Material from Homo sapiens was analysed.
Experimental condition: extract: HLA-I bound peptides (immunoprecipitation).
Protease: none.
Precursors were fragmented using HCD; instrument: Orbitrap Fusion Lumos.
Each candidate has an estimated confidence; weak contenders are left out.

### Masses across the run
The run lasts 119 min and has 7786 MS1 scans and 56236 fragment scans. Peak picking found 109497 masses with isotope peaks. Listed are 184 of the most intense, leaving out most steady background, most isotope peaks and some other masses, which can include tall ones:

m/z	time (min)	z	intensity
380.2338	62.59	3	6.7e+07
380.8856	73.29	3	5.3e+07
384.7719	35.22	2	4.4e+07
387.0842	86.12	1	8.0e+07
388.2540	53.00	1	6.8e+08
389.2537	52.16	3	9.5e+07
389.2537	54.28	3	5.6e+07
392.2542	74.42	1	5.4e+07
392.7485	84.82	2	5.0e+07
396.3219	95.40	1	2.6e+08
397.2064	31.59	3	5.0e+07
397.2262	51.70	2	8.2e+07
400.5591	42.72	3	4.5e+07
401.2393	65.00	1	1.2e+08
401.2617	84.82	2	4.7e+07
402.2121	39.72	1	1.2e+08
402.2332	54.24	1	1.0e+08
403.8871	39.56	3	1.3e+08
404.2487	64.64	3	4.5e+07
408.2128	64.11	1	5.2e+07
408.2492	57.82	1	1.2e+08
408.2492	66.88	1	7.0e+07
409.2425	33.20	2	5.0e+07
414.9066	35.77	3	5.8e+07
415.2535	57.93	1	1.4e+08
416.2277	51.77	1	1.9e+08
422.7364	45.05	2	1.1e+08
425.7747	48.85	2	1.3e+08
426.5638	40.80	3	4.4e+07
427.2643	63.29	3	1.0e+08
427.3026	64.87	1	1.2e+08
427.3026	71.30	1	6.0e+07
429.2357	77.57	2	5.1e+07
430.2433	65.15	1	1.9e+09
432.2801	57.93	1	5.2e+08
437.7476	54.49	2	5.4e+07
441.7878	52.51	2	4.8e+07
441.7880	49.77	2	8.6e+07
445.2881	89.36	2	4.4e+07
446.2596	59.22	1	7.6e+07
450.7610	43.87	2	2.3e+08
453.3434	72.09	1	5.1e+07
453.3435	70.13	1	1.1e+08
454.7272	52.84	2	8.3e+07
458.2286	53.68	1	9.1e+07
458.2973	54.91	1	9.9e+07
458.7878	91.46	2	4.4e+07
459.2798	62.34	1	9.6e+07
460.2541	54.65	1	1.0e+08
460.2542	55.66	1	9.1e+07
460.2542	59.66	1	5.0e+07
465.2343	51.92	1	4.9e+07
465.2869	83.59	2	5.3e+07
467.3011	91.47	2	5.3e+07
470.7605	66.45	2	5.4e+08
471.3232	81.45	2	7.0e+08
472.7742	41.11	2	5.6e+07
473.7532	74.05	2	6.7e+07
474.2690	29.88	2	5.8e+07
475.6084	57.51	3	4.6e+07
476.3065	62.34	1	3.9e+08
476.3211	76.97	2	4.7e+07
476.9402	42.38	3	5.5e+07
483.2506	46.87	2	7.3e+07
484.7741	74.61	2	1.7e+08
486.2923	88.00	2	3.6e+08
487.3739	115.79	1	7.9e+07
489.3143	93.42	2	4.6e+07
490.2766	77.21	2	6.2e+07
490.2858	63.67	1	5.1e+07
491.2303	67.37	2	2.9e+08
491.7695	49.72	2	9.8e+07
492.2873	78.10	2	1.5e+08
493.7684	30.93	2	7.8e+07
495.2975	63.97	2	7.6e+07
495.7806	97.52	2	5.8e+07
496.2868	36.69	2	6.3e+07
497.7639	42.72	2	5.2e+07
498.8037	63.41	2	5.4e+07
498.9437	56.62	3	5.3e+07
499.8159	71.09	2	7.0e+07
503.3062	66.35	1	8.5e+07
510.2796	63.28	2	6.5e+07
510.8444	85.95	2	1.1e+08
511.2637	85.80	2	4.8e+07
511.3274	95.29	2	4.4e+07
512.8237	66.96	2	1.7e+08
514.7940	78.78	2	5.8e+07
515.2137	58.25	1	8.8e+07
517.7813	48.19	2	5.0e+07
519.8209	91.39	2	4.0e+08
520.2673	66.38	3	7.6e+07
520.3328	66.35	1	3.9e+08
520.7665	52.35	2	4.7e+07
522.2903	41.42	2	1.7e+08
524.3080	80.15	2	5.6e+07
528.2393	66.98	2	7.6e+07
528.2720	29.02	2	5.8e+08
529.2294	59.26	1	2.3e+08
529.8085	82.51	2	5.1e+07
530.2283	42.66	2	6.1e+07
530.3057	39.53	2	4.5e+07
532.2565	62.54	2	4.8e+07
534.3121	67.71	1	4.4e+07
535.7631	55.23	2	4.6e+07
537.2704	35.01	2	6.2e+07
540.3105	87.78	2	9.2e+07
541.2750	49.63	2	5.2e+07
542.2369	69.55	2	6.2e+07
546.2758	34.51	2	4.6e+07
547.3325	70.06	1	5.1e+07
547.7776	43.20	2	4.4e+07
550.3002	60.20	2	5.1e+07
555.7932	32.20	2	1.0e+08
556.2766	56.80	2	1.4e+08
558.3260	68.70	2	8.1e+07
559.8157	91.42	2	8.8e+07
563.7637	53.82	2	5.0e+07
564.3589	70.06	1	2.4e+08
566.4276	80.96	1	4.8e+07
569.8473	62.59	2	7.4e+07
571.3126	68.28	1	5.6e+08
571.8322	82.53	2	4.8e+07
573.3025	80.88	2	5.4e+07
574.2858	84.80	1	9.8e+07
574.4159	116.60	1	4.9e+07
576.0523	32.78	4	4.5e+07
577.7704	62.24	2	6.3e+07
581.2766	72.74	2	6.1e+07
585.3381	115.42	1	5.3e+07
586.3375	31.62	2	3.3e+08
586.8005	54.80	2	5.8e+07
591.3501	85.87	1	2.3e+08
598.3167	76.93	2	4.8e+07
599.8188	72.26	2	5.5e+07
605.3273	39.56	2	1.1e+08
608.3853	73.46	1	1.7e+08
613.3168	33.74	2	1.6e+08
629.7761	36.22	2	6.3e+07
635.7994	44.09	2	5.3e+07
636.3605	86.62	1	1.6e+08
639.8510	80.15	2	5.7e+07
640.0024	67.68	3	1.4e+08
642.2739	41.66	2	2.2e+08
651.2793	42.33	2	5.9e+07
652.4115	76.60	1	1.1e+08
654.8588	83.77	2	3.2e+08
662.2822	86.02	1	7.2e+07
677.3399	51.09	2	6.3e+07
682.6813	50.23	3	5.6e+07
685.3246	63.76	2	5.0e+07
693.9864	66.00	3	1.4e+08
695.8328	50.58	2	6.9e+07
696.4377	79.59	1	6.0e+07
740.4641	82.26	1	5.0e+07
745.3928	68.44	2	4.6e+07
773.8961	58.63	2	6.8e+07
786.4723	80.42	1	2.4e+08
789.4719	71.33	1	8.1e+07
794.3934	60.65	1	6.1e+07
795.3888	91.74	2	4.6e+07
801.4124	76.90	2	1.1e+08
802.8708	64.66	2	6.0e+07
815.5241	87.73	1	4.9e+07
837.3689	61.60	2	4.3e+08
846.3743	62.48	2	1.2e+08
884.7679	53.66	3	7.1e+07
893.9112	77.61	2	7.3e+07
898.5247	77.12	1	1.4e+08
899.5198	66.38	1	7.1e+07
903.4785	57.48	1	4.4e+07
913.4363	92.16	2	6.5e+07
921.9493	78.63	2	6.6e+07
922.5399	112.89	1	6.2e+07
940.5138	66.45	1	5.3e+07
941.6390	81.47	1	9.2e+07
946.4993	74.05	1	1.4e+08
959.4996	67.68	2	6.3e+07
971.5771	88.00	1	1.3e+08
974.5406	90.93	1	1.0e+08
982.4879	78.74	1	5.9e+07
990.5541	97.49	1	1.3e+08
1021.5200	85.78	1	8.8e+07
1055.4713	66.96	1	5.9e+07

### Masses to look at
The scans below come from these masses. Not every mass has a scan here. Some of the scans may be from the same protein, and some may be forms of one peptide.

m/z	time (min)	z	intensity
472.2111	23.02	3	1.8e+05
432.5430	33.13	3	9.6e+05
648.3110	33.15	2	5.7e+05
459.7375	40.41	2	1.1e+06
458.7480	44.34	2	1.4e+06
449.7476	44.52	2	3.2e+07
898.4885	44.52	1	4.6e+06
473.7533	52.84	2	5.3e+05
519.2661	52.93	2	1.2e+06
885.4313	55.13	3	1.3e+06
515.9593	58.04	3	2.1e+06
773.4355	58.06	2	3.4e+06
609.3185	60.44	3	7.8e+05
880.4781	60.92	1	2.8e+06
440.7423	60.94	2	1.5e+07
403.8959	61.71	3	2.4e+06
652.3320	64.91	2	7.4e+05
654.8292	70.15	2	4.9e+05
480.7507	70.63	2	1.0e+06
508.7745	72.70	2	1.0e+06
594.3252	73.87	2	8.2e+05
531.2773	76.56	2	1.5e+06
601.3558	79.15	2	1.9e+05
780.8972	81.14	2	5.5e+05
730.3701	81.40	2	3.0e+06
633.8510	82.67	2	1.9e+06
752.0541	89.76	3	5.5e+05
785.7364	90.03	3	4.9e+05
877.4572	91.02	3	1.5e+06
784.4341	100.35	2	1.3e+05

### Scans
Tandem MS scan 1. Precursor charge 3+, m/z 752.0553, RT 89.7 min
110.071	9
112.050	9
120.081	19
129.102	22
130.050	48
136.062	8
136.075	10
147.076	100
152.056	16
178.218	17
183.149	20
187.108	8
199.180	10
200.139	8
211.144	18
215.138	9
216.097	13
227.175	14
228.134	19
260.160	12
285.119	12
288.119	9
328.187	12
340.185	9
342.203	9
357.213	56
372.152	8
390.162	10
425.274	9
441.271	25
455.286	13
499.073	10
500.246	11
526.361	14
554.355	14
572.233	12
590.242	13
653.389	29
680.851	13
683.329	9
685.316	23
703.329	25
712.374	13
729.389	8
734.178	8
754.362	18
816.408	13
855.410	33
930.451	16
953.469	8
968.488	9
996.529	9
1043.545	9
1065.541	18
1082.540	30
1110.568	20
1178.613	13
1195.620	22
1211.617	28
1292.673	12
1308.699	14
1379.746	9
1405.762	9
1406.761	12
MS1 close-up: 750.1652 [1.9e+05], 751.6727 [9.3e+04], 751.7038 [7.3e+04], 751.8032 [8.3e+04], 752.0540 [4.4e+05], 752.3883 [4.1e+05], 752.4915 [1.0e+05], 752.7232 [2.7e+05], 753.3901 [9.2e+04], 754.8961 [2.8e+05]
Peptide: SSQSEALLNITNNGIHFAPLQ, firm, 99%
Protein: Short/branched chain specific acyl-CoA dehydrogenase, mitochondrial (ACADSB, P45954)
Marked peaks: [(147.076, "y1"), (260.160, "y2"), (357.213, "y3"), (712.374, "y6"), (996.529, "y9"), (1110.568, "y10"), (1211.617, "y11"), (390.162, "b4"), (590.242, "b6"), (703.329, "b7"), (816.408, "b8"), (930.451, "b9"), (1043.545, "b10"), (130.050, "y1-NH3"), (340.185, "y3-NH3"), (285.119, "b3-H2O"), (372.152, "b4-H2O"), (572.233, "b6-H2O"), (685.316, "b7-H2O"), (183.149, "int(PL-CO)"), (199.180, "int(LL-CO)"), (200.139, "int(LN-CO)"), (211.144, "int(PL)"), (215.138, "int(IT)"), (216.097, "int(SQ)"), (227.175, "int(LL)"), (228.134, "int(LN)"), (288.119, "int(SEA)"), (110.071, "imm(H)"), (120.081, "imm(F)")]

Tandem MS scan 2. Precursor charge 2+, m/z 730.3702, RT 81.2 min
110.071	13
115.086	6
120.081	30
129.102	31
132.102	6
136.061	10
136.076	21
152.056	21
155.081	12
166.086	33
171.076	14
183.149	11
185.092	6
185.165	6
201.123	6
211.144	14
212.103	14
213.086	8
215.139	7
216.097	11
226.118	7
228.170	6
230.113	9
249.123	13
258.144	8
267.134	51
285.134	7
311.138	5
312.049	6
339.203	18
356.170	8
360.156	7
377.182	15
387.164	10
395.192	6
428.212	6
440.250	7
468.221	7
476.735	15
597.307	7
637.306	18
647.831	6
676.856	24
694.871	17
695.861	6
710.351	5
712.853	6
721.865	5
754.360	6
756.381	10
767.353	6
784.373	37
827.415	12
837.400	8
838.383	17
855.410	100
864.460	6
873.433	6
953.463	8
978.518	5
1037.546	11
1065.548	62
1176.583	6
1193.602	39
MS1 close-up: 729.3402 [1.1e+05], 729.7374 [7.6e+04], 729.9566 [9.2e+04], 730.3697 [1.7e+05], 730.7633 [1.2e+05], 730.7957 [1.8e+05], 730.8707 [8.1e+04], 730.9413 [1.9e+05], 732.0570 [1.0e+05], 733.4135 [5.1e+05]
Peptide: TNNGIHFAPLQTF, firm, 99%
Protein: Short/branched chain specific acyl-CoA dehydrogenase, mitochondrial (ACADSB, P45954)
Marked peaks: [(166.086, "y1"), (267.134, "y2"), (395.192, "y3"), (216.097, "b2"), (387.164, "b4"), (637.306, "b6"), (784.373, "b7"), (855.410, "b8"), (428.212, "b8 2+"), (476.735, "b9 2+"), (1065.548, "b10"), (1193.602, "b11"), (597.307, "b11 2+"), (647.831, "b12 2+"), (249.123, "y2-H2O"), (377.182, "y3-H2O"), (767.353, "b7-NH3"), (837.400, "b8-H2O"), (838.383, "b8-NH3"), (468.221, "b9-NH3 2+"), (1176.583, "b11-NH3"), (756.381, "a7"), (827.415, "a8"), (1037.546, "a10"), (183.149, "int(PL-CO)"), (211.144, "int(PL)"), (212.103, "int(QT-H2O)"), (230.113, "int(QT)"), (285.134, "int(HF)"), (339.203, "int(PLQ)"), (356.170, "int(HFA)"), (440.250, "int(PLQT)"), (110.071, "imm(H)"), (120.081, "imm(F)")]

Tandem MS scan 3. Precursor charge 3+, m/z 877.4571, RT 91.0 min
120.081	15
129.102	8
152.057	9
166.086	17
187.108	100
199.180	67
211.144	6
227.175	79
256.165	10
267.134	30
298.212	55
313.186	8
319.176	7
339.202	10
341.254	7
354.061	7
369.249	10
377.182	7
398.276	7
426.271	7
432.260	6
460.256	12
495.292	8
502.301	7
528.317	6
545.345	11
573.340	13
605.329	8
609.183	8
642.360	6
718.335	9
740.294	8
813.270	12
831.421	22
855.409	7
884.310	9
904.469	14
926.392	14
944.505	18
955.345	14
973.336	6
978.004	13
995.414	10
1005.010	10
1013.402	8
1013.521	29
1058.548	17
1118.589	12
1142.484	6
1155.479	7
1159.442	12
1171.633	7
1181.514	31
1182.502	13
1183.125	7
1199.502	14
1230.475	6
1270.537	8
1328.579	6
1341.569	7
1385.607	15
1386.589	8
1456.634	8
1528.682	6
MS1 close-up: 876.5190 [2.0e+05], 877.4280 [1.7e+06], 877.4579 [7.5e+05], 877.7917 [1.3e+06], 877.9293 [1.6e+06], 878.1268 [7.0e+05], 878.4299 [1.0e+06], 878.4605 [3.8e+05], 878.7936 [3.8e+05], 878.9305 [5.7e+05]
Compared with scan 2, the neutral mass is about 1170.62 Da heavier. Shared peaks include that scan's y1 and y2. Moved by the same mass, divided by the ion's charge: scan 2's b8 2+ to 1013.521 (b19 2+ here).
Peptide: KSSQSEALLNITNNGIHFAPLQTF, good, 90%
Protein: Short/branched chain specific acyl-CoA dehydrogenase, mitochondrial (ACADSB, P45954)
Marked peaks: [(166.086, "y1"), (267.134, "y2"), (605.329, "y5"), (718.335, "b7"), (831.421, "b8"), (944.505, "b9"), (1058.548, "b10"), (1171.633, "b11"), (904.469, "b17 2+"), (978.004, "b18 2+"), (1013.521, "b19 2+"), (1118.589, "b21 2+"), (377.182, "y3-H2O"), (1005.010, "b19-NH3 2+"), (298.212, "int(ALL)"), (339.202, "int(PLQ)"), (120.081, "imm(F)")]

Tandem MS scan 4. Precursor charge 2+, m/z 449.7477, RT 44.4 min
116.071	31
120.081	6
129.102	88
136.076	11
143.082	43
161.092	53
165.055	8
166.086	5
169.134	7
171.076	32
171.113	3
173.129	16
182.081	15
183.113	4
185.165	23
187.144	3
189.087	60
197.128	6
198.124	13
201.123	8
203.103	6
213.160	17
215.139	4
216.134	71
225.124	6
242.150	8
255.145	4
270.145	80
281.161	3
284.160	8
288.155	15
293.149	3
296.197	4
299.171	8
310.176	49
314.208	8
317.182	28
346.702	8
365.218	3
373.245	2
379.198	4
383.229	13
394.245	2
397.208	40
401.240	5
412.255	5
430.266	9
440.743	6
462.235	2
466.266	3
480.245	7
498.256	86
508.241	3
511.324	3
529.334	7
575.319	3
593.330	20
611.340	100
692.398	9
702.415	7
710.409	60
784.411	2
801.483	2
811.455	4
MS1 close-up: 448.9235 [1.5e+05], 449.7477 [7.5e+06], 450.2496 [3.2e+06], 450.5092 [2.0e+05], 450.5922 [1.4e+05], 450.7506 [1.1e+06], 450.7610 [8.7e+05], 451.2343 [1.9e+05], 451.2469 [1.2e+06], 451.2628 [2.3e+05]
Peptide: STVLTSKY, firm, 99%
Protein: Hemoglobin subunit alpha (HBA1, P69905) (or a close relative)
Marked peaks: [(182.081, "y1"), (310.176, "y2"), (397.208, "y3"), (498.256, "y4"), (611.340, "y5"), (710.409, "y6"), (811.455, "y7"), (189.087, "b2"), (288.155, "b3"), (401.240, "b4"), (293.149, "y2-NH3"), (379.198, "y3-H2O"), (480.245, "y4-H2O"), (593.330, "y5-H2O"), (692.398, "y6-H2O"), (346.702, "y6-H2O 2+"), (171.076, "b2-H2O"), (270.145, "b3-H2O"), (383.229, "b4-H2O"), (161.092, "a2"), (373.245, "a4"), (440.743, "parent-H2O 2+"), (173.129, "int(TV-CO)"), (183.113, "int(TV-H2O)"), (185.165, "int(VL-CO)"), (187.144, "int(LT-CO)"), (197.128, "int(LT-H2O)"), (198.124, "int(SK-H2O)"), (201.123, "int(TV)"), (213.160, "int(VL)"), (215.139, "int(LT)"), (216.134, "int(SK)"), (296.197, "int(TVL-H2O)"), (299.171, "int(TSK-H2O)"), (314.208, "int(TVL)"), (317.182, "int(TSK)"), (430.266, "int(LTSK)"), (136.076, "imm(Y)")]

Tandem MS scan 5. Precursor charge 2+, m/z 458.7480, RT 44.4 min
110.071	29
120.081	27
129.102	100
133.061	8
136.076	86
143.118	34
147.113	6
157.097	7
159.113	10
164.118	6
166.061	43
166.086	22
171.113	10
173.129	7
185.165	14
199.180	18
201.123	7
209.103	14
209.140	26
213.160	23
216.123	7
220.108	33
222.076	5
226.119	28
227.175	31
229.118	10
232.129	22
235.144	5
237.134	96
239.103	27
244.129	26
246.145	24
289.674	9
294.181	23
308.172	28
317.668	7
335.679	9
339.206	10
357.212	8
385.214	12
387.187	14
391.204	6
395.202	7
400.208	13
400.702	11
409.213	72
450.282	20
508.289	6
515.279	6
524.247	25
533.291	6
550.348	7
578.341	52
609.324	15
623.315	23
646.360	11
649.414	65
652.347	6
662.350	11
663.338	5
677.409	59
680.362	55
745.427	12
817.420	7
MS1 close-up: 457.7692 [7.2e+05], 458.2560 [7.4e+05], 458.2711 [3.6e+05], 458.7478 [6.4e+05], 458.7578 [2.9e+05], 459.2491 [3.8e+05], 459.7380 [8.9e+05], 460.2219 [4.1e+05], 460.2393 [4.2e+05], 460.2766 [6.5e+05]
Peptide: VHASLDKF, firm, 99%
Protein: Hemoglobin subunit alpha (HBA1, P69905) (or a close relative)
Marked peaks: [(166.086, "y1"), (294.181, "y2"), (609.324, "y5"), (680.362, "y6"), (817.420, "y7"), (237.134, "b2"), (308.172, "b3"), (395.202, "b4"), (508.289, "b5"), (623.315, "b6"), (662.350, "y6-H2O"), (663.338, "y6-NH3"), (400.208, "y7-H2O 2+"), (400.702, "y7-NH3 2+"), (209.140, "a2"), (357.212, "int(LDK)"), (387.187, "int(ASLD)"), (110.071, "imm(H)"), (120.081, "imm(F)")]

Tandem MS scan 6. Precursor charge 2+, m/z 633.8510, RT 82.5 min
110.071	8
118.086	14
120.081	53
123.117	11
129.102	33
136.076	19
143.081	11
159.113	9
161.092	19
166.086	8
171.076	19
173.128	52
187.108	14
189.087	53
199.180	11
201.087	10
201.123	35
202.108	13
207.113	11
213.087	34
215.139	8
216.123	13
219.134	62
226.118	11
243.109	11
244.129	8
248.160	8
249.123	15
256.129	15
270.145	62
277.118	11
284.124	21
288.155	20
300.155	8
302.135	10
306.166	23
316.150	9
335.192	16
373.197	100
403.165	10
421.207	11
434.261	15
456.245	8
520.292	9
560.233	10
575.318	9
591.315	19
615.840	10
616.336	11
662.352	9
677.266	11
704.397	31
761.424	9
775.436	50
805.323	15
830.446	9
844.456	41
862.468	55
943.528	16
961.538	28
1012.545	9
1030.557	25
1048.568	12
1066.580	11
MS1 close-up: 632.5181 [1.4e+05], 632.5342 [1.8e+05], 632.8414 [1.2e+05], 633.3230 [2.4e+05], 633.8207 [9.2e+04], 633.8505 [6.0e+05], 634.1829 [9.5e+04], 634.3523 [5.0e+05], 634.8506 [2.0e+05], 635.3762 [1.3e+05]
Peptide: SLDKFLASVSTV, firm, 99%
Protein: Hemoglobin subunit alpha (HBA1, P69905) (or a close relative)
Marked peaks: [(118.086, "y1"), (219.134, "y2"), (306.166, "y3"), (1066.580, "y10"), (201.123, "b2"), (316.150, "b3"), (591.315, "b5"), (704.397, "b6"), (775.436, "b7"), (862.468, "b8"), (961.538, "b9"), (1048.568, "b10"), (575.318, "b11 2+"), (844.456, "b8-H2O"), (943.528, "b9-H2O"), (1030.557, "b10-H2O"), (173.128, "a2"), (288.155, "a3"), (159.113, "int(SV-CO)"), (161.092, "int(ST-CO)"), (171.076, "int(ST-H2O)"), (187.108, "int(SV)"), (189.087, "int(ST)"), (244.129, "int(DK)"), (120.081, "imm(F)")]

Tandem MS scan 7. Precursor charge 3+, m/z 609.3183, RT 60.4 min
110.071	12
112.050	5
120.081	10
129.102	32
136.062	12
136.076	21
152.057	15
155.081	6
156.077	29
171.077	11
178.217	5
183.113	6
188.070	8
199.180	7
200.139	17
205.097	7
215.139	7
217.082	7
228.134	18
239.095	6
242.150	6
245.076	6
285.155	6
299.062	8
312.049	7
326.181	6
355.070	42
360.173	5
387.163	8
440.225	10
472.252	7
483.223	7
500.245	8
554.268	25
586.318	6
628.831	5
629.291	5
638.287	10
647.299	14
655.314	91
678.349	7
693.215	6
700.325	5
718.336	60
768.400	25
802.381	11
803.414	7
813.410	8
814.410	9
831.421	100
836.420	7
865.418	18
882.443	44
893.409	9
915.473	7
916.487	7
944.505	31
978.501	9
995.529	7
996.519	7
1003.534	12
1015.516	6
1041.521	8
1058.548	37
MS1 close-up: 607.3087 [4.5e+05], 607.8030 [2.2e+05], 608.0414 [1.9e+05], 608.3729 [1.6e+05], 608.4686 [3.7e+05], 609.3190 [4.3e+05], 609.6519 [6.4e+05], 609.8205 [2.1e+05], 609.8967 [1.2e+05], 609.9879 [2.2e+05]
Relative to scan 3, the neutral mass is about 804.42 Da lighter. Shared peaks include that scan's b7, b8, b9 and b10.
Peptide: KSSQSEALLNITNNGIH, firm, 99%
Protein: Short/branched chain specific acyl-CoA dehydrogenase, mitochondrial (ACADSB, P45954)
Marked peaks: [(156.077, "y1"), (326.181, "y3"), (440.225, "y4"), (554.268, "y5"), (655.314, "y6"), (768.400, "y7"), (882.443, "y8"), (995.529, "y9"), (647.299, "b6"), (718.336, "b7"), (831.421, "b8"), (944.505, "b9"), (1058.548, "b10"), (586.318, "b11 2+"), (638.287, "y6-NH3"), (865.418, "y8-NH3"), (978.501, "y9-NH3"), (285.155, "b3-H2O"), (500.245, "b5-H2O"), (629.291, "b6-H2O"), (700.325, "b7-H2O"), (813.410, "b8-H2O"), (1041.521, "b10-NH3"), (200.139, "int(LN-CO)"), (215.139, "int(IT)"), (217.082, "int(SE)"), (228.134, "int(LN)"), (387.163, "int(TNNG)"), (110.071, "imm(H)")]

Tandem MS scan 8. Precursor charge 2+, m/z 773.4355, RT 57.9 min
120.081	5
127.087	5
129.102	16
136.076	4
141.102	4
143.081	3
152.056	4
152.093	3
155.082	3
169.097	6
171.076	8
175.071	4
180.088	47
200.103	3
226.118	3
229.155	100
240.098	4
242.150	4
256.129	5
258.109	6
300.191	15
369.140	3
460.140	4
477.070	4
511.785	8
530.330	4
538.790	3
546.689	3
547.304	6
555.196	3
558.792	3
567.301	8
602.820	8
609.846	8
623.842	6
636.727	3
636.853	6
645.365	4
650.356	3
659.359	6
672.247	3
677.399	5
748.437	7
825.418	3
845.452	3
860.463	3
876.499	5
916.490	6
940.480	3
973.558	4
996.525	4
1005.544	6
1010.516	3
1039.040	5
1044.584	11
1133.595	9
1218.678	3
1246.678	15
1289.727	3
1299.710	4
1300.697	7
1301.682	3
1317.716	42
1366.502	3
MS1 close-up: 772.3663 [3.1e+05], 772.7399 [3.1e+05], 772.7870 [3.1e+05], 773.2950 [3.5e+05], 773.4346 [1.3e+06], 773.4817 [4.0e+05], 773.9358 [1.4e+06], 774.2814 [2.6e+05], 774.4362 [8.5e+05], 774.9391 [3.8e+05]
Peptide: SSVKKFAQEQIAPL, firm, 99%
Protein: Short/branched chain specific acyl-CoA dehydrogenase, mitochondrial (ACADSB, P45954)
Marked peaks: [(229.155, "y2"), (300.191, "y3"), (175.071, "b2"), (530.330, "b5"), (677.399, "b6"), (748.437, "b7"), (876.499, "b8"), (1005.544, "b9"), (1133.595, "b10"), (567.301, "b10 2+"), (1246.678, "b11"), (623.842, "b11 2+"), (1317.716, "b12"), (659.359, "b12 2+"), (256.129, "b3-H2O"), (558.792, "b10-NH3 2+"), (1299.710, "b12-H2O"), (1300.697, "b12-NH3"), (650.356, "b12-H2O 2+"), (1218.678, "a11"), (1289.727, "a12"), (141.102, "int(AP-CO)"), (169.097, "int(AP)"), (200.103, "int(AQ)"), (240.098, "int(QE-H2O)"), (242.150, "int(QI)"), (258.109, "int(QE)"), (120.081, "imm(F)")]

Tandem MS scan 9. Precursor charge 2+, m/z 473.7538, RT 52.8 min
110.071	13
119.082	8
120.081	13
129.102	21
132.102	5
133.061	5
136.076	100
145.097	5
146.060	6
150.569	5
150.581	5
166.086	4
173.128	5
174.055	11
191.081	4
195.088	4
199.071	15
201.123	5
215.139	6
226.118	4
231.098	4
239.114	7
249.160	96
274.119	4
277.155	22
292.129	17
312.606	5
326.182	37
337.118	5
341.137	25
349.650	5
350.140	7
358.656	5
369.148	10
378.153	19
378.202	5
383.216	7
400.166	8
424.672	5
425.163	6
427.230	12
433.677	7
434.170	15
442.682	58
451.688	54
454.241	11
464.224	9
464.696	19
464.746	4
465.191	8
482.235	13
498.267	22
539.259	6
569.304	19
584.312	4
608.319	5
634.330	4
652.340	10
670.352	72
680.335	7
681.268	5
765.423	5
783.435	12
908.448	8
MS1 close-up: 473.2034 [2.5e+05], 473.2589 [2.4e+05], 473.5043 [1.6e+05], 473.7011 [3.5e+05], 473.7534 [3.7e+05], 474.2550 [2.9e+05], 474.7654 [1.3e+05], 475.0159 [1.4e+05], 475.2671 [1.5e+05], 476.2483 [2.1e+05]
Peptide: YLTAATHGL, firm, 99%
Protein: Coatomer subunit alpha (COPA, P53621)
Marked peaks: [(132.102, "y1"), (326.182, "y3"), (427.230, "y4"), (498.267, "y5"), (569.304, "y6"), (670.352, "y7"), (783.435, "y8"), (277.155, "b2"), (378.202, "b3"), (652.340, "y7-H2O"), (765.423, "y8-H2O"), (383.216, "y8-H2O 2+"), (249.160, "a2"), (464.746, "parent-H2O 2+"), (195.088, "int(HG)"), (215.139, "int(LT)"), (239.114, "int(TH)"), (110.071, "imm(H)"), (136.076, "imm(Y)")]

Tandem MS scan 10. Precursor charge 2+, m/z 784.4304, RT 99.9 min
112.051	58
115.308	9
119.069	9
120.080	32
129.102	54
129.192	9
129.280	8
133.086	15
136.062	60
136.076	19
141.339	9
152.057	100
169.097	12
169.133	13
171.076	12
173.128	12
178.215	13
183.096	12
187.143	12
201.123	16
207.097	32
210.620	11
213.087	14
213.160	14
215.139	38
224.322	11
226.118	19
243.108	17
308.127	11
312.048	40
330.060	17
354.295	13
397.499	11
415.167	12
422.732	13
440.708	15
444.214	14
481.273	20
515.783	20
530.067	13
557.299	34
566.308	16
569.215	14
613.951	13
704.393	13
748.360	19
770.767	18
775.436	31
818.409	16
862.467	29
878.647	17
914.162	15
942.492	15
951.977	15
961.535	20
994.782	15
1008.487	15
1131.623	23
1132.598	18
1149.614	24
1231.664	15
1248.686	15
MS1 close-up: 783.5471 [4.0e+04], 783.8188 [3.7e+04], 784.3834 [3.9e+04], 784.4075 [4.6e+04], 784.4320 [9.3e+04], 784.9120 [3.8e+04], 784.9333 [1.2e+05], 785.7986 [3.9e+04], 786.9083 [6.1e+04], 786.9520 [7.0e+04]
Compared with scan 6, the neutral mass is about 301.16 Da heavier. Recurring here: scan 6's b2, b6, b7, b8 and b9.
Peptide: SLDKFLASVSTVLTS, firm, 99%
Protein: Hemoglobin subunit alpha (HBA1, P69905) (or a close relative)
Marked peaks: [(207.097, "y2"), (201.123, "b2"), (704.393, "b6"), (775.436, "b7"), (862.467, "b8"), (961.535, "b9"), (481.273, "b9 2+"), (1149.614, "b11"), (1248.686, "b12"), (422.732, "b8-H2O 2+"), (515.783, "b10-H2O 2+"), (1132.598, "b11-NH3"), (566.308, "b11-H2O 2+"), (1231.664, "b12-NH3"), (173.128, "a2"), (120.080, "imm(F)")]

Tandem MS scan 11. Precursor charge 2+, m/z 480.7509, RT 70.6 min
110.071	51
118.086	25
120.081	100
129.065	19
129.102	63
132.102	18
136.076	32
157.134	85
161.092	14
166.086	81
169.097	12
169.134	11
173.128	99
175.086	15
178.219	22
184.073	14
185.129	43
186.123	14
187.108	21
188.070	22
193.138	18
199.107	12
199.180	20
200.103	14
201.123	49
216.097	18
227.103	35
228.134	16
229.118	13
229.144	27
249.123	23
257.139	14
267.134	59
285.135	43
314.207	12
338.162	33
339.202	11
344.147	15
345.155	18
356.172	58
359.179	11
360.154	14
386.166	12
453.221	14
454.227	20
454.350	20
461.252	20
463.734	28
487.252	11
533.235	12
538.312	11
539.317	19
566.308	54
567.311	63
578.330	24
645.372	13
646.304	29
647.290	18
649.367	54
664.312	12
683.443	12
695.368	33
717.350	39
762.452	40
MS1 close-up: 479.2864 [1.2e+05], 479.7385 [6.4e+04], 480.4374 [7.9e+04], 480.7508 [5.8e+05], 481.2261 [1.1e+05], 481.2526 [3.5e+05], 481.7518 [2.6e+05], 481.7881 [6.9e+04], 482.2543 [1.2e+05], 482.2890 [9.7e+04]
Compared with scan 2, this peptide measures about 499.24 Da lighter. The peaks in common include that scan's y1 and y2. Moved by the same mass: that scan's b7 to 285.135 (b2 here), b8 to 356.172 (b3 here), b10 to 566.308 (b5 here).
Peptide: HFAPLQTF, firm, 99%
Protein: Short/branched chain specific acyl-CoA dehydrogenase, mitochondrial (ACADSB, P45954)
Marked peaks: [(166.086, "y1"), (267.134, "y2"), (285.135, "b2"), (356.172, "b3"), (453.221, "b4"), (566.308, "b5"), (249.123, "y2-H2O"), (338.162, "b3-H2O"), (257.139, "a2"), (538.312, "a5"), (339.202, "int(PLQ)"), (110.071, "imm(H)"), (120.081, "imm(F)")]

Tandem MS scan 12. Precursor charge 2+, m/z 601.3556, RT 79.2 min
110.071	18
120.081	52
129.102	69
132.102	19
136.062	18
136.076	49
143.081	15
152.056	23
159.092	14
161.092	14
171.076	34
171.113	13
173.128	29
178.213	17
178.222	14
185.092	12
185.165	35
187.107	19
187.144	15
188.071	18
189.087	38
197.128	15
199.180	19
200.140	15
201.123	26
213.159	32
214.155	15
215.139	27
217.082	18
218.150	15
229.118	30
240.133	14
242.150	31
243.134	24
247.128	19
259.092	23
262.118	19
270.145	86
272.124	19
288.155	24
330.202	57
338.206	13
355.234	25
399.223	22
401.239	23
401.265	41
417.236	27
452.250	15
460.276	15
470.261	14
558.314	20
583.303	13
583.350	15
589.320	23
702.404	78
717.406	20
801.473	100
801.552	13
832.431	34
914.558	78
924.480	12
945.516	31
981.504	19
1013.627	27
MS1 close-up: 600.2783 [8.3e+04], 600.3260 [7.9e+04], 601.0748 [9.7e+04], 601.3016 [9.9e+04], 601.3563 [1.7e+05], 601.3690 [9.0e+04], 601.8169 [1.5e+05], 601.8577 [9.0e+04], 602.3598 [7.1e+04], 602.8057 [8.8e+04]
Peptide: STVLVIEELAK, firm, 99%
Protein: Short/branched chain specific acyl-CoA dehydrogenase, mitochondrial (ACADSB, P45954)
Marked peaks: [(218.150, "y2"), (460.276, "y4"), (589.320, "y5"), (702.404, "y6"), (801.473, "y7"), (914.558, "y8"), (1013.627, "y9"), (189.087, "b2"), (288.155, "b3"), (401.239, "b4"), (129.102, "y1-H2O"), (200.140, "y2-H2O"), (201.123, "y2-NH3"), (171.076, "b2-H2O"), (270.145, "b3-H2O"), (161.092, "a2")]

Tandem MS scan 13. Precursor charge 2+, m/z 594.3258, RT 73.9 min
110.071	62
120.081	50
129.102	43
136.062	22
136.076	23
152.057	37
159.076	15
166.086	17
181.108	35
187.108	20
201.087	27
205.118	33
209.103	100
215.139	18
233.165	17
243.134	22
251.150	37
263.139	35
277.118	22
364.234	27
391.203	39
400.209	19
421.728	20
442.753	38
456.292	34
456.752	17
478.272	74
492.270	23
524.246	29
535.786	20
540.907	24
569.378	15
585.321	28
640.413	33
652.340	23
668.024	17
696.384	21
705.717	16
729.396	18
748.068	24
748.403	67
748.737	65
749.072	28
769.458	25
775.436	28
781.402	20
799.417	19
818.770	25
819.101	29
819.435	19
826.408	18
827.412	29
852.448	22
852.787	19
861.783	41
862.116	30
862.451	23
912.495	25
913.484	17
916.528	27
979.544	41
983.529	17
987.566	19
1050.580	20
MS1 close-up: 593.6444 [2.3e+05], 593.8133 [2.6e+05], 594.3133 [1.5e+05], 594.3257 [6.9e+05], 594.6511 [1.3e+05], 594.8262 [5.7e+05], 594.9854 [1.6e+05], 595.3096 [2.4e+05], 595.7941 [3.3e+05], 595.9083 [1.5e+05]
Peptide: HASLDKFLASV, firm, 99%
Protein: Hemoglobin subunit alpha (HBA1, P69905) (or a close relative)
Marked peaks: [(205.118, "y2"), (979.544, "y9"), (1050.580, "y10"), (209.103, "b2"), (524.246, "b5"), (652.340, "b6"), (799.417, "b7"), (400.209, "b7 2+"), (912.495, "b8"), (456.752, "b8 2+"), (983.529, "b9"), (492.270, "b9 2+"), (535.786, "b10 2+"), (187.108, "y2-H2O"), (781.402, "b7-H2O"), (181.108, "a2"), (585.321, "parent-H2O 2+"), (110.071, "imm(H)"), (120.081, "imm(F)")]

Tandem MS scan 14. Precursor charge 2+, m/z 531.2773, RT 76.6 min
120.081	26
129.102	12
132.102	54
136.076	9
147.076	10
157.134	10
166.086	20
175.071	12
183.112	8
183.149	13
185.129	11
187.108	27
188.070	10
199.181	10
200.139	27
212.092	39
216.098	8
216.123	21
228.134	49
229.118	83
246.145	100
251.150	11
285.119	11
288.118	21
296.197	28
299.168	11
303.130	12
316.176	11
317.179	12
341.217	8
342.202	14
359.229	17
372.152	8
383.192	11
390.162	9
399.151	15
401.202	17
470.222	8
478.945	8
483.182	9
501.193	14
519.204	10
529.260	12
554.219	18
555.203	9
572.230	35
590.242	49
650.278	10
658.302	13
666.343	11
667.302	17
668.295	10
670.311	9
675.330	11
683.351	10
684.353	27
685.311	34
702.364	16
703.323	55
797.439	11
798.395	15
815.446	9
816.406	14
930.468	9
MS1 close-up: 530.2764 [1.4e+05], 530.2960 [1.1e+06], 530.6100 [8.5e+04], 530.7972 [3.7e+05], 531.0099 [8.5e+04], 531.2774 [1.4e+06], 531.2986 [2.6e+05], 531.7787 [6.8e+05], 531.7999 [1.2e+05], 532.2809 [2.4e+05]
Compared with scan 1, this peptide measures about 1192.60 Da lighter. The peaks in common include that scan's b4, b6, b7 and b8.
Peptide: SSQSEALLNI, firm, 99%
Protein: Short/branched chain specific acyl-CoA dehydrogenase, mitochondrial (ACADSB, P45954)
Marked peaks: [(132.102, "y1"), (246.145, "y2"), (359.229, "y3"), (175.071, "b2"), (303.130, "b3"), (390.162, "b4"), (519.204, "b5"), (590.242, "b6"), (703.323, "b7"), (816.406, "b8"), (228.134, "y2-H2O"), (229.118, "y2-NH3"), (341.217, "y3-H2O"), (342.202, "y3-NH3"), (285.119, "b3-H2O"), (372.152, "b4-H2O"), (501.193, "b5-H2O"), (572.230, "b6-H2O"), (685.311, "b7-H2O"), (798.395, "b8-H2O"), (147.076, "a2"), (675.330, "a7"), (157.134, "int(AL-CO)"), (185.129, "int(AL)"), (216.098, "int(SQ)"), (288.118, "int(SEA)"), (401.202, "int(SEAL)")]

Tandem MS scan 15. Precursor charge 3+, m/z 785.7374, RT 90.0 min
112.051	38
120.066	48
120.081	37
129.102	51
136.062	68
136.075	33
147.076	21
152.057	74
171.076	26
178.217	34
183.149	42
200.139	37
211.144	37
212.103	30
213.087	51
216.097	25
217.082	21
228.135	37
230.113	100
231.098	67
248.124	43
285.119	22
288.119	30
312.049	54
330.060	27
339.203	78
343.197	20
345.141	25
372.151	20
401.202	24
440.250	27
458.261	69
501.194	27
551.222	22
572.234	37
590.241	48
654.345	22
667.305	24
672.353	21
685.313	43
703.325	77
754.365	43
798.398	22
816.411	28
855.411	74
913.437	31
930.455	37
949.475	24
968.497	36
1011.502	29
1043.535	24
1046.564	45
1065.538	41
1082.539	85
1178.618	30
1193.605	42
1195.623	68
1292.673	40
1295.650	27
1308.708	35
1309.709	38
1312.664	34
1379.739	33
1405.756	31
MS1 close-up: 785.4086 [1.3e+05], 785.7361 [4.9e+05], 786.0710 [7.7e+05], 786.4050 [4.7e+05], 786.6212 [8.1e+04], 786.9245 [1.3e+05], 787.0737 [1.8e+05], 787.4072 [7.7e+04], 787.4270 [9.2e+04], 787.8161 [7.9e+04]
Compared with scan 1, the neutral mass is about 101.05 Da heavier. Shared peaks include scan 1's b6, b7, b8, b9 and b10. Moved by the same mass: that scan's y1 to 248.124 (y2 here), y3 to 458.261 (y4 here), y11 to 1312.664 (y12 here).
Peptide: SSQSEALLNITNNGIHFAPLQT, good, 90%
Protein: Short/branched chain specific acyl-CoA dehydrogenase, mitochondrial (ACADSB, P45954)
Marked peaks: [(120.066, "y1"), (248.124, "y2"), (458.261, "y4"), (1312.664, "y12"), (590.241, "b6"), (703.325, "b7"), (816.411, "b8"), (930.455, "b9"), (1043.535, "b10"), (949.475, "b18 2+"), (230.113, "y2-H2O"), (231.098, "y2-NH3"), (343.197, "y3-H2O"), (440.250, "y4-H2O"), (1193.605, "y11-H2O"), (1295.650, "y12-NH3"), (285.119, "b3-H2O"), (372.151, "b4-H2O"), (501.194, "b5-H2O"), (572.234, "b6-H2O"), (685.313, "b7-H2O"), (798.398, "b8-H2O"), (147.076, "a2"), (183.149, "int(PL-CO)"), (200.139, "int(LN-CO)"), (211.144, "int(PL)"), (216.097, "int(SQ)"), (217.082, "int(SE)"), (228.135, "int(LN)"), (288.119, "int(SEA)"), (339.203, "int(PLQ)"), (345.141, "int(QSE)"), (401.202, "int(SEAL)"), (120.081, "imm(F)")]

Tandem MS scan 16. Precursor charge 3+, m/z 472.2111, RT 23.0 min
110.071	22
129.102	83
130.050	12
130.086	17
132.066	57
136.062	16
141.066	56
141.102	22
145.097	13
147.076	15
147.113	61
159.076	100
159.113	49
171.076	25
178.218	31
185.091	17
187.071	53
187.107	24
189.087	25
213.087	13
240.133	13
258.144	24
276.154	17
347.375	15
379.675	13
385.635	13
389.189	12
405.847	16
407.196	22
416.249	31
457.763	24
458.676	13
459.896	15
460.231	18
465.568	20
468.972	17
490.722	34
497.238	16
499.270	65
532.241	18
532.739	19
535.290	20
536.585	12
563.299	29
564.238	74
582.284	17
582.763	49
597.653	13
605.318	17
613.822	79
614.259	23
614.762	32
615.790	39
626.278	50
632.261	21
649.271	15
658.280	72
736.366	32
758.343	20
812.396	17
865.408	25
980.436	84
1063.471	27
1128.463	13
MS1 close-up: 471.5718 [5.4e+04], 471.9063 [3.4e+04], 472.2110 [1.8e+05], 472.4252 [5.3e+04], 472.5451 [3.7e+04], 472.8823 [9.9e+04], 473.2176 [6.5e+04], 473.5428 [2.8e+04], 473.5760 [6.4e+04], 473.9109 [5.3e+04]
Peptide: VSTM[Oxidation]DENSKMEK, firm, 99%
Protein: Short/branched chain specific acyl-CoA dehydrogenase, mitochondrial (ACADSB, P45954)
Marked peaks: [(147.113, "y1"), (276.154, "y2"), (407.196, "y3"), (535.290, "y4"), (736.366, "y6"), (865.408, "y7"), (980.436, "y8"), (490.722, "y8 2+"), (564.238, "y9 2+"), (614.762, "y10 2+"), (658.280, "y11 2+"), (187.107, "b2"), (129.102, "y1-H2O"), (130.086, "y1-NH3"), (258.144, "y2-H2O"), (389.189, "y3-H2O"), (1063.471, "y9-CH4SO"), (532.241, "y9-CH4SO 2+"), (582.763, "y10-CH4SO 2+"), (626.278, "y11-CH4SO 2+"), (649.271, "y11-H2O 2+"), (159.113, "a2"), (532.739, "y9-CH4SO 2+ isotope")]

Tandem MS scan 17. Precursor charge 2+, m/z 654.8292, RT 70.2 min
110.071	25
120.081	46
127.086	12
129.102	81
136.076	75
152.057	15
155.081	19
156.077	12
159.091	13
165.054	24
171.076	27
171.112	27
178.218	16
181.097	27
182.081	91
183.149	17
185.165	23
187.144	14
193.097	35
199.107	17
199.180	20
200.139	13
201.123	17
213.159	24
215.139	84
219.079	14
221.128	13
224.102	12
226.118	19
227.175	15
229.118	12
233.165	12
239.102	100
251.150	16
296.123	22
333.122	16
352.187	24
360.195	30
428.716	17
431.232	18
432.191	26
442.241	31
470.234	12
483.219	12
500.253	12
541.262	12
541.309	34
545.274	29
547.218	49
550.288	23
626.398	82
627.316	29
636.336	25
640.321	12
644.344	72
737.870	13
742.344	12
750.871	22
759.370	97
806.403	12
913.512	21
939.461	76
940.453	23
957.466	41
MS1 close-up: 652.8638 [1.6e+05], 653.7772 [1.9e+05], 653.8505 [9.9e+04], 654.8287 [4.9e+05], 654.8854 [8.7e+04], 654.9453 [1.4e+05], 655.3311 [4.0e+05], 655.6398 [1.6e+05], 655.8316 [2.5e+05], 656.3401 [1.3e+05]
Peptide: LVM[Oxidation]ANVDPTIGY, firm, 99%
Protein: Short/branched chain specific acyl-CoA dehydrogenase, mitochondrial (ACADSB, P45954)
Marked peaks: [(182.081, "y1"), (239.102, "y2"), (352.187, "y3"), (550.288, "y5"), (213.159, "b2"), (360.195, "b3"), (431.232, "b4"), (545.274, "b5"), (644.344, "b6"), (759.370, "b7"), (957.466, "b9"), (627.316, "b6-NH3"), (742.344, "b7-NH3"), (939.461, "b9-H2O"), (185.165, "a2"), (171.112, "int(IG)"), (181.097, "int(PT-H2O)"), (187.144, "int(TI-CO)"), (199.107, "int(PT)"), (215.139, "int(TI)"), (219.079, "int(M[Oxidation]A)"), (333.122, "int(M[Oxidation]AN)"), (432.191, "int(VM[Oxidation]AN)"), (136.076, "imm(Y)")]

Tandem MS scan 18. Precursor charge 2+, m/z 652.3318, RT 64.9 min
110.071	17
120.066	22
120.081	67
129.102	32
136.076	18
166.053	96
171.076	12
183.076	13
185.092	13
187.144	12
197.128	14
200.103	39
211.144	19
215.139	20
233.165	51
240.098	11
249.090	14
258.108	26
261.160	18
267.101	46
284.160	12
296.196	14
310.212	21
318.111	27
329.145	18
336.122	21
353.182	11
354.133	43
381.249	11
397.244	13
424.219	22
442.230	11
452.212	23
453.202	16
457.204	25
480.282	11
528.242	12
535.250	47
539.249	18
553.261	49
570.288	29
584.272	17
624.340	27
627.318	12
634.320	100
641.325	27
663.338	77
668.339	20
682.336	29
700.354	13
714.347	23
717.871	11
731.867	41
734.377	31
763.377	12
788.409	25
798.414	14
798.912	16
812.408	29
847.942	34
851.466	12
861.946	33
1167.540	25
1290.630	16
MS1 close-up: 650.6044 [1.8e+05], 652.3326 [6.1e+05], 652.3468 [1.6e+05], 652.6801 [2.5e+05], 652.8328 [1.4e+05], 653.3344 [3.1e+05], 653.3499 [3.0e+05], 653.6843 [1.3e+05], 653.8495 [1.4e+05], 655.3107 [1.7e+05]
Peptide: AQEQIAPLVSTM[Oxidation], firm, 99%
Protein: Short/branched chain specific acyl-CoA dehydrogenase, mitochondrial (ACADSB, P45954)
Marked peaks: [(166.053, "y1"), (267.101, "y2"), (354.133, "y3"), (453.202, "y4"), (663.338, "y6"), (734.377, "y7"), (200.103, "b2"), (329.145, "b3"), (457.204, "b4"), (570.288, "b5"), (641.325, "b6"), (851.466, "b8"), (249.090, "y2-H2O"), (336.122, "y3-H2O"), (183.076, "b2-NH3"), (553.261, "b5-NH3"), (310.212, "int(PLV)"), (381.249, "int(APLV)"), (397.244, "int(PLVS)"), (442.230, "int(EQIA)")]

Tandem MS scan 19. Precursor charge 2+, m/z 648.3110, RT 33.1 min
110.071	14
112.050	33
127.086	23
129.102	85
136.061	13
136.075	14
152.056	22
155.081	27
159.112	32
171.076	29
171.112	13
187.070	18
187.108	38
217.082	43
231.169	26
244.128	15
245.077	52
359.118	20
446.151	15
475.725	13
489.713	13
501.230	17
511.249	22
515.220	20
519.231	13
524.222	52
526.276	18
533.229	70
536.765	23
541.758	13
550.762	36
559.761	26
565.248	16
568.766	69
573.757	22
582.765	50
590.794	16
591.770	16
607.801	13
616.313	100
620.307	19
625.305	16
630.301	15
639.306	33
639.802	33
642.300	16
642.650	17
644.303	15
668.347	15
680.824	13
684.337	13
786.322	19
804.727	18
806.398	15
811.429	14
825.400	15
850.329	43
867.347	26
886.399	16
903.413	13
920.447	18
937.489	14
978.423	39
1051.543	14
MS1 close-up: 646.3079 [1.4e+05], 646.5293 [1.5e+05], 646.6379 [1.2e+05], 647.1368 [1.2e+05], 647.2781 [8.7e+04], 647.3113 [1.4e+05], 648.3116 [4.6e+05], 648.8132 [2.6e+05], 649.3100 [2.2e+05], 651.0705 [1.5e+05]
Peptide: DENSKM[Oxidation]EKSVI, firm, 99%
Protein: Short/branched chain specific acyl-CoA dehydrogenase, mitochondrial (ACADSB, P45954)
Marked peaks: [(231.169, "y2"), (937.489, "y8"), (1051.543, "y9"), (526.276, "y9 2+"), (590.794, "y10 2+"), (245.077, "b2"), (359.118, "b3"), (446.151, "b4"), (850.329, "b7"), (978.423, "b8"), (489.713, "b8 2+"), (533.229, "b9 2+"), (582.765, "b10 2+"), (786.322, "b7-CH4SO"), (524.222, "b9-H2O 2+"), (573.757, "b10-H2O 2+"), (217.082, "a2"), (616.313, "parent-CH4SO 2+"), (639.306, "parent-H2O 2+"), (639.802, "parent-NH3 2+")]

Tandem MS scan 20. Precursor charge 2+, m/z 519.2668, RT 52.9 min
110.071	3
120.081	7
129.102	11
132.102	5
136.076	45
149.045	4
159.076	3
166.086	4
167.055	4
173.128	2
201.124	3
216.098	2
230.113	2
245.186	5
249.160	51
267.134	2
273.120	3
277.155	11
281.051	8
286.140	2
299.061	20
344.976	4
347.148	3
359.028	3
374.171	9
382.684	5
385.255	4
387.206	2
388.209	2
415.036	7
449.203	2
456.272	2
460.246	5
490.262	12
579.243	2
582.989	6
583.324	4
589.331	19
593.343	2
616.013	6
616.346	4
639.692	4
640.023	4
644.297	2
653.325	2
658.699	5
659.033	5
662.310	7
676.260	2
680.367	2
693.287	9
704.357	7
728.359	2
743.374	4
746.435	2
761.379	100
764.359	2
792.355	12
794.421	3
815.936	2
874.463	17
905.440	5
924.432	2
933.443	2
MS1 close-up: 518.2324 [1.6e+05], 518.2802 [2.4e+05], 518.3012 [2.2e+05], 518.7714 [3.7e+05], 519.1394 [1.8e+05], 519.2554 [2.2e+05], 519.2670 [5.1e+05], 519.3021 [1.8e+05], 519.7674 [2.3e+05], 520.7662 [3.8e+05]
Peptide: YLGDVSERV, firm, 99%
Protein: Coatomer subunit alpha (COPA, P53621)
Marked peaks: [(490.262, "y4"), (589.331, "y5"), (704.357, "y6"), (761.379, "y7"), (874.463, "y8"), (277.155, "b2"), (449.203, "b4"), (743.374, "y7-H2O"), (249.160, "a2"), (286.140, "int(LGD)"), (136.076, "imm(Y)")]

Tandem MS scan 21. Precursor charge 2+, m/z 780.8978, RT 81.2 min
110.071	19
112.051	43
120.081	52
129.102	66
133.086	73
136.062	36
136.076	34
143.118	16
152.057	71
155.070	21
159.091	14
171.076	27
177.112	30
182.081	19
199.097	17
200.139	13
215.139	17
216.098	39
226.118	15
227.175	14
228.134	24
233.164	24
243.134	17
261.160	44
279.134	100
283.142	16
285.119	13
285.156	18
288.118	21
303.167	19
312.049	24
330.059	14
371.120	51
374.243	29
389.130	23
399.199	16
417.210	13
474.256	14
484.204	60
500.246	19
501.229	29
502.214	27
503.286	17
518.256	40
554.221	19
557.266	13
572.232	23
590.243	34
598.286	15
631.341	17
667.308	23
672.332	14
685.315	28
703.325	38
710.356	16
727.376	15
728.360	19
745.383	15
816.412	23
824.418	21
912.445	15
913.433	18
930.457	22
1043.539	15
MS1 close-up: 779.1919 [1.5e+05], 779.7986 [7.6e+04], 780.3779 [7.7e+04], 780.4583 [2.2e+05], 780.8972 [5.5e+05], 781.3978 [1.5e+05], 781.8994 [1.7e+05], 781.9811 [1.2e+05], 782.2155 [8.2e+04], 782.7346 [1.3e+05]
Relative to scan 14, the neutral mass is about 499.24 Da heavier. Shared peaks include that scan's b6, b7 and b8. Moved by the same mass: that scan's y1 to 631.341 (y6 here), y2 to 745.383 (y7 here).
Peptide: SSQSEALLNITNNGI, firm, 99%
Protein: Short/branched chain specific acyl-CoA dehydrogenase, mitochondrial (ACADSB, P45954)
Marked peaks: [(303.167, "y3"), (417.210, "y4"), (518.256, "y5"), (631.341, "y6"), (745.383, "y7"), (590.243, "b6"), (703.325, "b7"), (816.412, "b8"), (930.457, "b9"), (1043.539, "b10"), (285.156, "y3-H2O"), (399.199, "y4-H2O"), (500.246, "y5-H2O"), (501.229, "y5-NH3"), (727.376, "y7-H2O"), (728.360, "y7-NH3"), (285.119, "b3-H2O"), (572.232, "b6-H2O"), (685.315, "b7-H2O"), (912.445, "b9-H2O"), (913.433, "b9-NH3"), (288.118, "int(SEA)")]

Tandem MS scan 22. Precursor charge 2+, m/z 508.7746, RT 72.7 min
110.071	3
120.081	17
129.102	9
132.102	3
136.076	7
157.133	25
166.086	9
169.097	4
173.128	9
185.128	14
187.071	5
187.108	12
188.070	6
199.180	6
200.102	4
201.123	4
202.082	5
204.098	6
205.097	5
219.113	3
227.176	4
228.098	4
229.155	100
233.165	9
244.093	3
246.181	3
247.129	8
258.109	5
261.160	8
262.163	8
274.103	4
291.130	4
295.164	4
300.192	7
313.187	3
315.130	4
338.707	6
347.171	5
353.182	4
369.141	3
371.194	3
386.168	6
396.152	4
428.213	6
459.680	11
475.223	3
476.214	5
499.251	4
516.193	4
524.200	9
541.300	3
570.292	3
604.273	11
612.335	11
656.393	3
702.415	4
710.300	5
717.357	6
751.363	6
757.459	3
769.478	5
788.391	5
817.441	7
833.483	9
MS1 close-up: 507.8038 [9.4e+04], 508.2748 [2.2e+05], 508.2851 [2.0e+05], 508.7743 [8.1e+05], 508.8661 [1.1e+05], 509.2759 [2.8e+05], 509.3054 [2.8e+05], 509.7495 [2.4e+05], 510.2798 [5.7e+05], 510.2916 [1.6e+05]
Against scan 8, the neutral mass is about 529.32 Da lighter. The peaks in common include that scan's y2 and y3. Moved by the same mass: scan 8's b7 to 219.113 (b2 here), b8 to 347.171 (b3 here), b9 to 476.214 (b4 here), b10 to 604.273 (b5 here), b11 to 717.357 (b6 here).
Peptide: FAQEQIAPL, firm, 99%
Protein: Short/branched chain specific acyl-CoA dehydrogenase, mitochondrial (ACADSB, P45954)
Marked peaks: [(132.102, "y1"), (229.155, "y2"), (300.192, "y3"), (219.113, "b2"), (347.171, "b3"), (476.214, "b4"), (604.273, "b5"), (717.357, "b6"), (788.391, "b7"), (313.187, "int(QIA)"), (353.182, "int(EQI-H2O)"), (371.194, "int(EQI)"), (386.168, "int(QEQ)"), (499.251, "int(QEQI)"), (120.081, "imm(F)")]

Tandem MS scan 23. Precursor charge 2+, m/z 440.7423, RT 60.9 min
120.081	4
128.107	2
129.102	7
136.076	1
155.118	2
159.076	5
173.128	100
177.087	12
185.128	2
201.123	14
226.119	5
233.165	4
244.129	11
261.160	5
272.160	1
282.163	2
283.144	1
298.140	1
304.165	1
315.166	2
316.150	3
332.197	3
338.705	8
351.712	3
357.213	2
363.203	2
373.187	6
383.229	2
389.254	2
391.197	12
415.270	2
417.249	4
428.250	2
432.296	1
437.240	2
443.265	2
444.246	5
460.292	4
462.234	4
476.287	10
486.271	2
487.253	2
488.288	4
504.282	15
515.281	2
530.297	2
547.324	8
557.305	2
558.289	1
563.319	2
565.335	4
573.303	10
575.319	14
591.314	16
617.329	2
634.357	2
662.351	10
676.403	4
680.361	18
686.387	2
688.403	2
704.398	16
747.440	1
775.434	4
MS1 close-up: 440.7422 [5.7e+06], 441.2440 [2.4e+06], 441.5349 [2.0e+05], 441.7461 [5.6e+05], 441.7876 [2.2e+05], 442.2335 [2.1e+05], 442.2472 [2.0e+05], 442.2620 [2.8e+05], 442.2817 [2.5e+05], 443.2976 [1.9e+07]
Relative to scan 6, the neutral mass is about 386.22 Da lighter. The peaks in common include scan 6's b2, b3, b5, b6 and b7. Shifted by that mass: scan 6's y10 to 680.361 (y6 here).
Peptide: SLDKFLAS, firm, 98%
Protein: Hemoglobin subunit alpha (HBA1, P69905) (or a close relative)
Marked peaks: [(177.087, "y2"), (437.240, "y4"), (565.335, "y5"), (680.361, "y6"), (201.123, "b2"), (316.150, "b3"), (444.246, "b4"), (591.314, "b5"), (704.398, "b6"), (775.434, "b7"), (159.076, "y2-H2O"), (272.160, "y3-H2O"), (547.324, "y5-H2O"), (662.351, "y6-H2O"), (298.140, "b3-H2O"), (573.303, "b5-H2O"), (686.387, "b6-H2O"), (173.128, "a2"), (563.319, "a5"), (676.403, "a6"), (747.440, "a7"), (185.128, "int(LA)"), (233.165, "int(FL-CO)"), (244.129, "int(DK)"), (261.160, "int(FL)"), (332.197, "int(FLA)"), (357.213, "int(LDK)"), (389.254, "int(KFL)"), (391.197, "int(DKF)"), (460.292, "int(KFLA)"), (504.282, "int(LDKF)"), (120.081, "imm(F)")]

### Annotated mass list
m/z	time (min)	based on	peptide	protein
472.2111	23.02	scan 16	VSTM[Oxidation]DENSKMEK	ACADSB
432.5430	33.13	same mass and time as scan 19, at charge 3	DENSKM[Oxidation]EKSVI	ACADSB
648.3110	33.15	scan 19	DENSKM[Oxidation]EKSVI	ACADSB
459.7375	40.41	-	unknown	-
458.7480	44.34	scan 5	VHASLDKF	HBA1 (or a close relative)
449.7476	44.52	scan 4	STVLTSKY	HBA1 (or a close relative)
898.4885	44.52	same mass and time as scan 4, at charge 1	STVLTSKY	HBA1 (or a close relative)
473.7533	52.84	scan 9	YLTAATHGL	COPA
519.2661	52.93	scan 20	YLGDVSERV	COPA
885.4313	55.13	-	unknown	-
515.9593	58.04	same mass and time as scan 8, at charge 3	SSVKKFAQEQIAPL	ACADSB
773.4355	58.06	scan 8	SSVKKFAQEQIAPL	ACADSB
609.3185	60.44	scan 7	KSSQSEALLNITNNGIH	ACADSB
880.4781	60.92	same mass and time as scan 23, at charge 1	SLDKFLAS	HBA1 (or a close relative)
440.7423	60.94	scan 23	SLDKFLAS	HBA1 (or a close relative)
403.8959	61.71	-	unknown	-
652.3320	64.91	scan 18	AQEQIAPLVSTM[Oxidation]	ACADSB
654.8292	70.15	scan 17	LVM[Oxidation]ANVDPTIGY	ACADSB
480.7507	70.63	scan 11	HFAPLQTF	ACADSB
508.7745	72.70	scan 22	FAQEQIAPL	ACADSB
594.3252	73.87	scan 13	HASLDKFLASV	HBA1 (or a close relative)
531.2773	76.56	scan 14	SSQSEALLNI	ACADSB
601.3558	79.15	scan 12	STVLVIEELAK	ACADSB
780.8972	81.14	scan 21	SSQSEALLNITNNGI	ACADSB
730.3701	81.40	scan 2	TNNGIHFAPLQTF	ACADSB
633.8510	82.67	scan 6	SLDKFLASVSTV	HBA1 (or a close relative)
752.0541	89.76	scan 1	SSQSEALLNITNNGIHFAPLQ	ACADSB
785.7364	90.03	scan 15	SSQSEALLNITNNGIHFAPLQT	ACADSB
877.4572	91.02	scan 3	KSSQSEALLNITNNGIHFAPLQTF	ACADSB
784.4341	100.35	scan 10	SLDKFLASVSTVLTS	HBA1 (or a close relative)

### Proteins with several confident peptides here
- Scans 1, 2, 3, 7, 8, 11, 12, 14, 15, 16, 17, 18, 19, 21 and 22: 15 peptides of Short/branched chain specific acyl-CoA dehydrogenase, mitochondrial (ACADSB, P45954). These scans cover residues 34-57, 66-94, 120-130 and 218-229 of its 432 residues.
- Scans 4, 5, 6, 10, 13 and 23: 6 peptides of Hemoglobin subunit alpha (HBA1, P69905). These scans cover residues 122-141 of its 142 residues.
- Scans 9 and 20: 2 peptides of Coatomer subunit alpha (COPA, P53621). These scans cover residues 738-746 and 759-767 of its 1224 residues.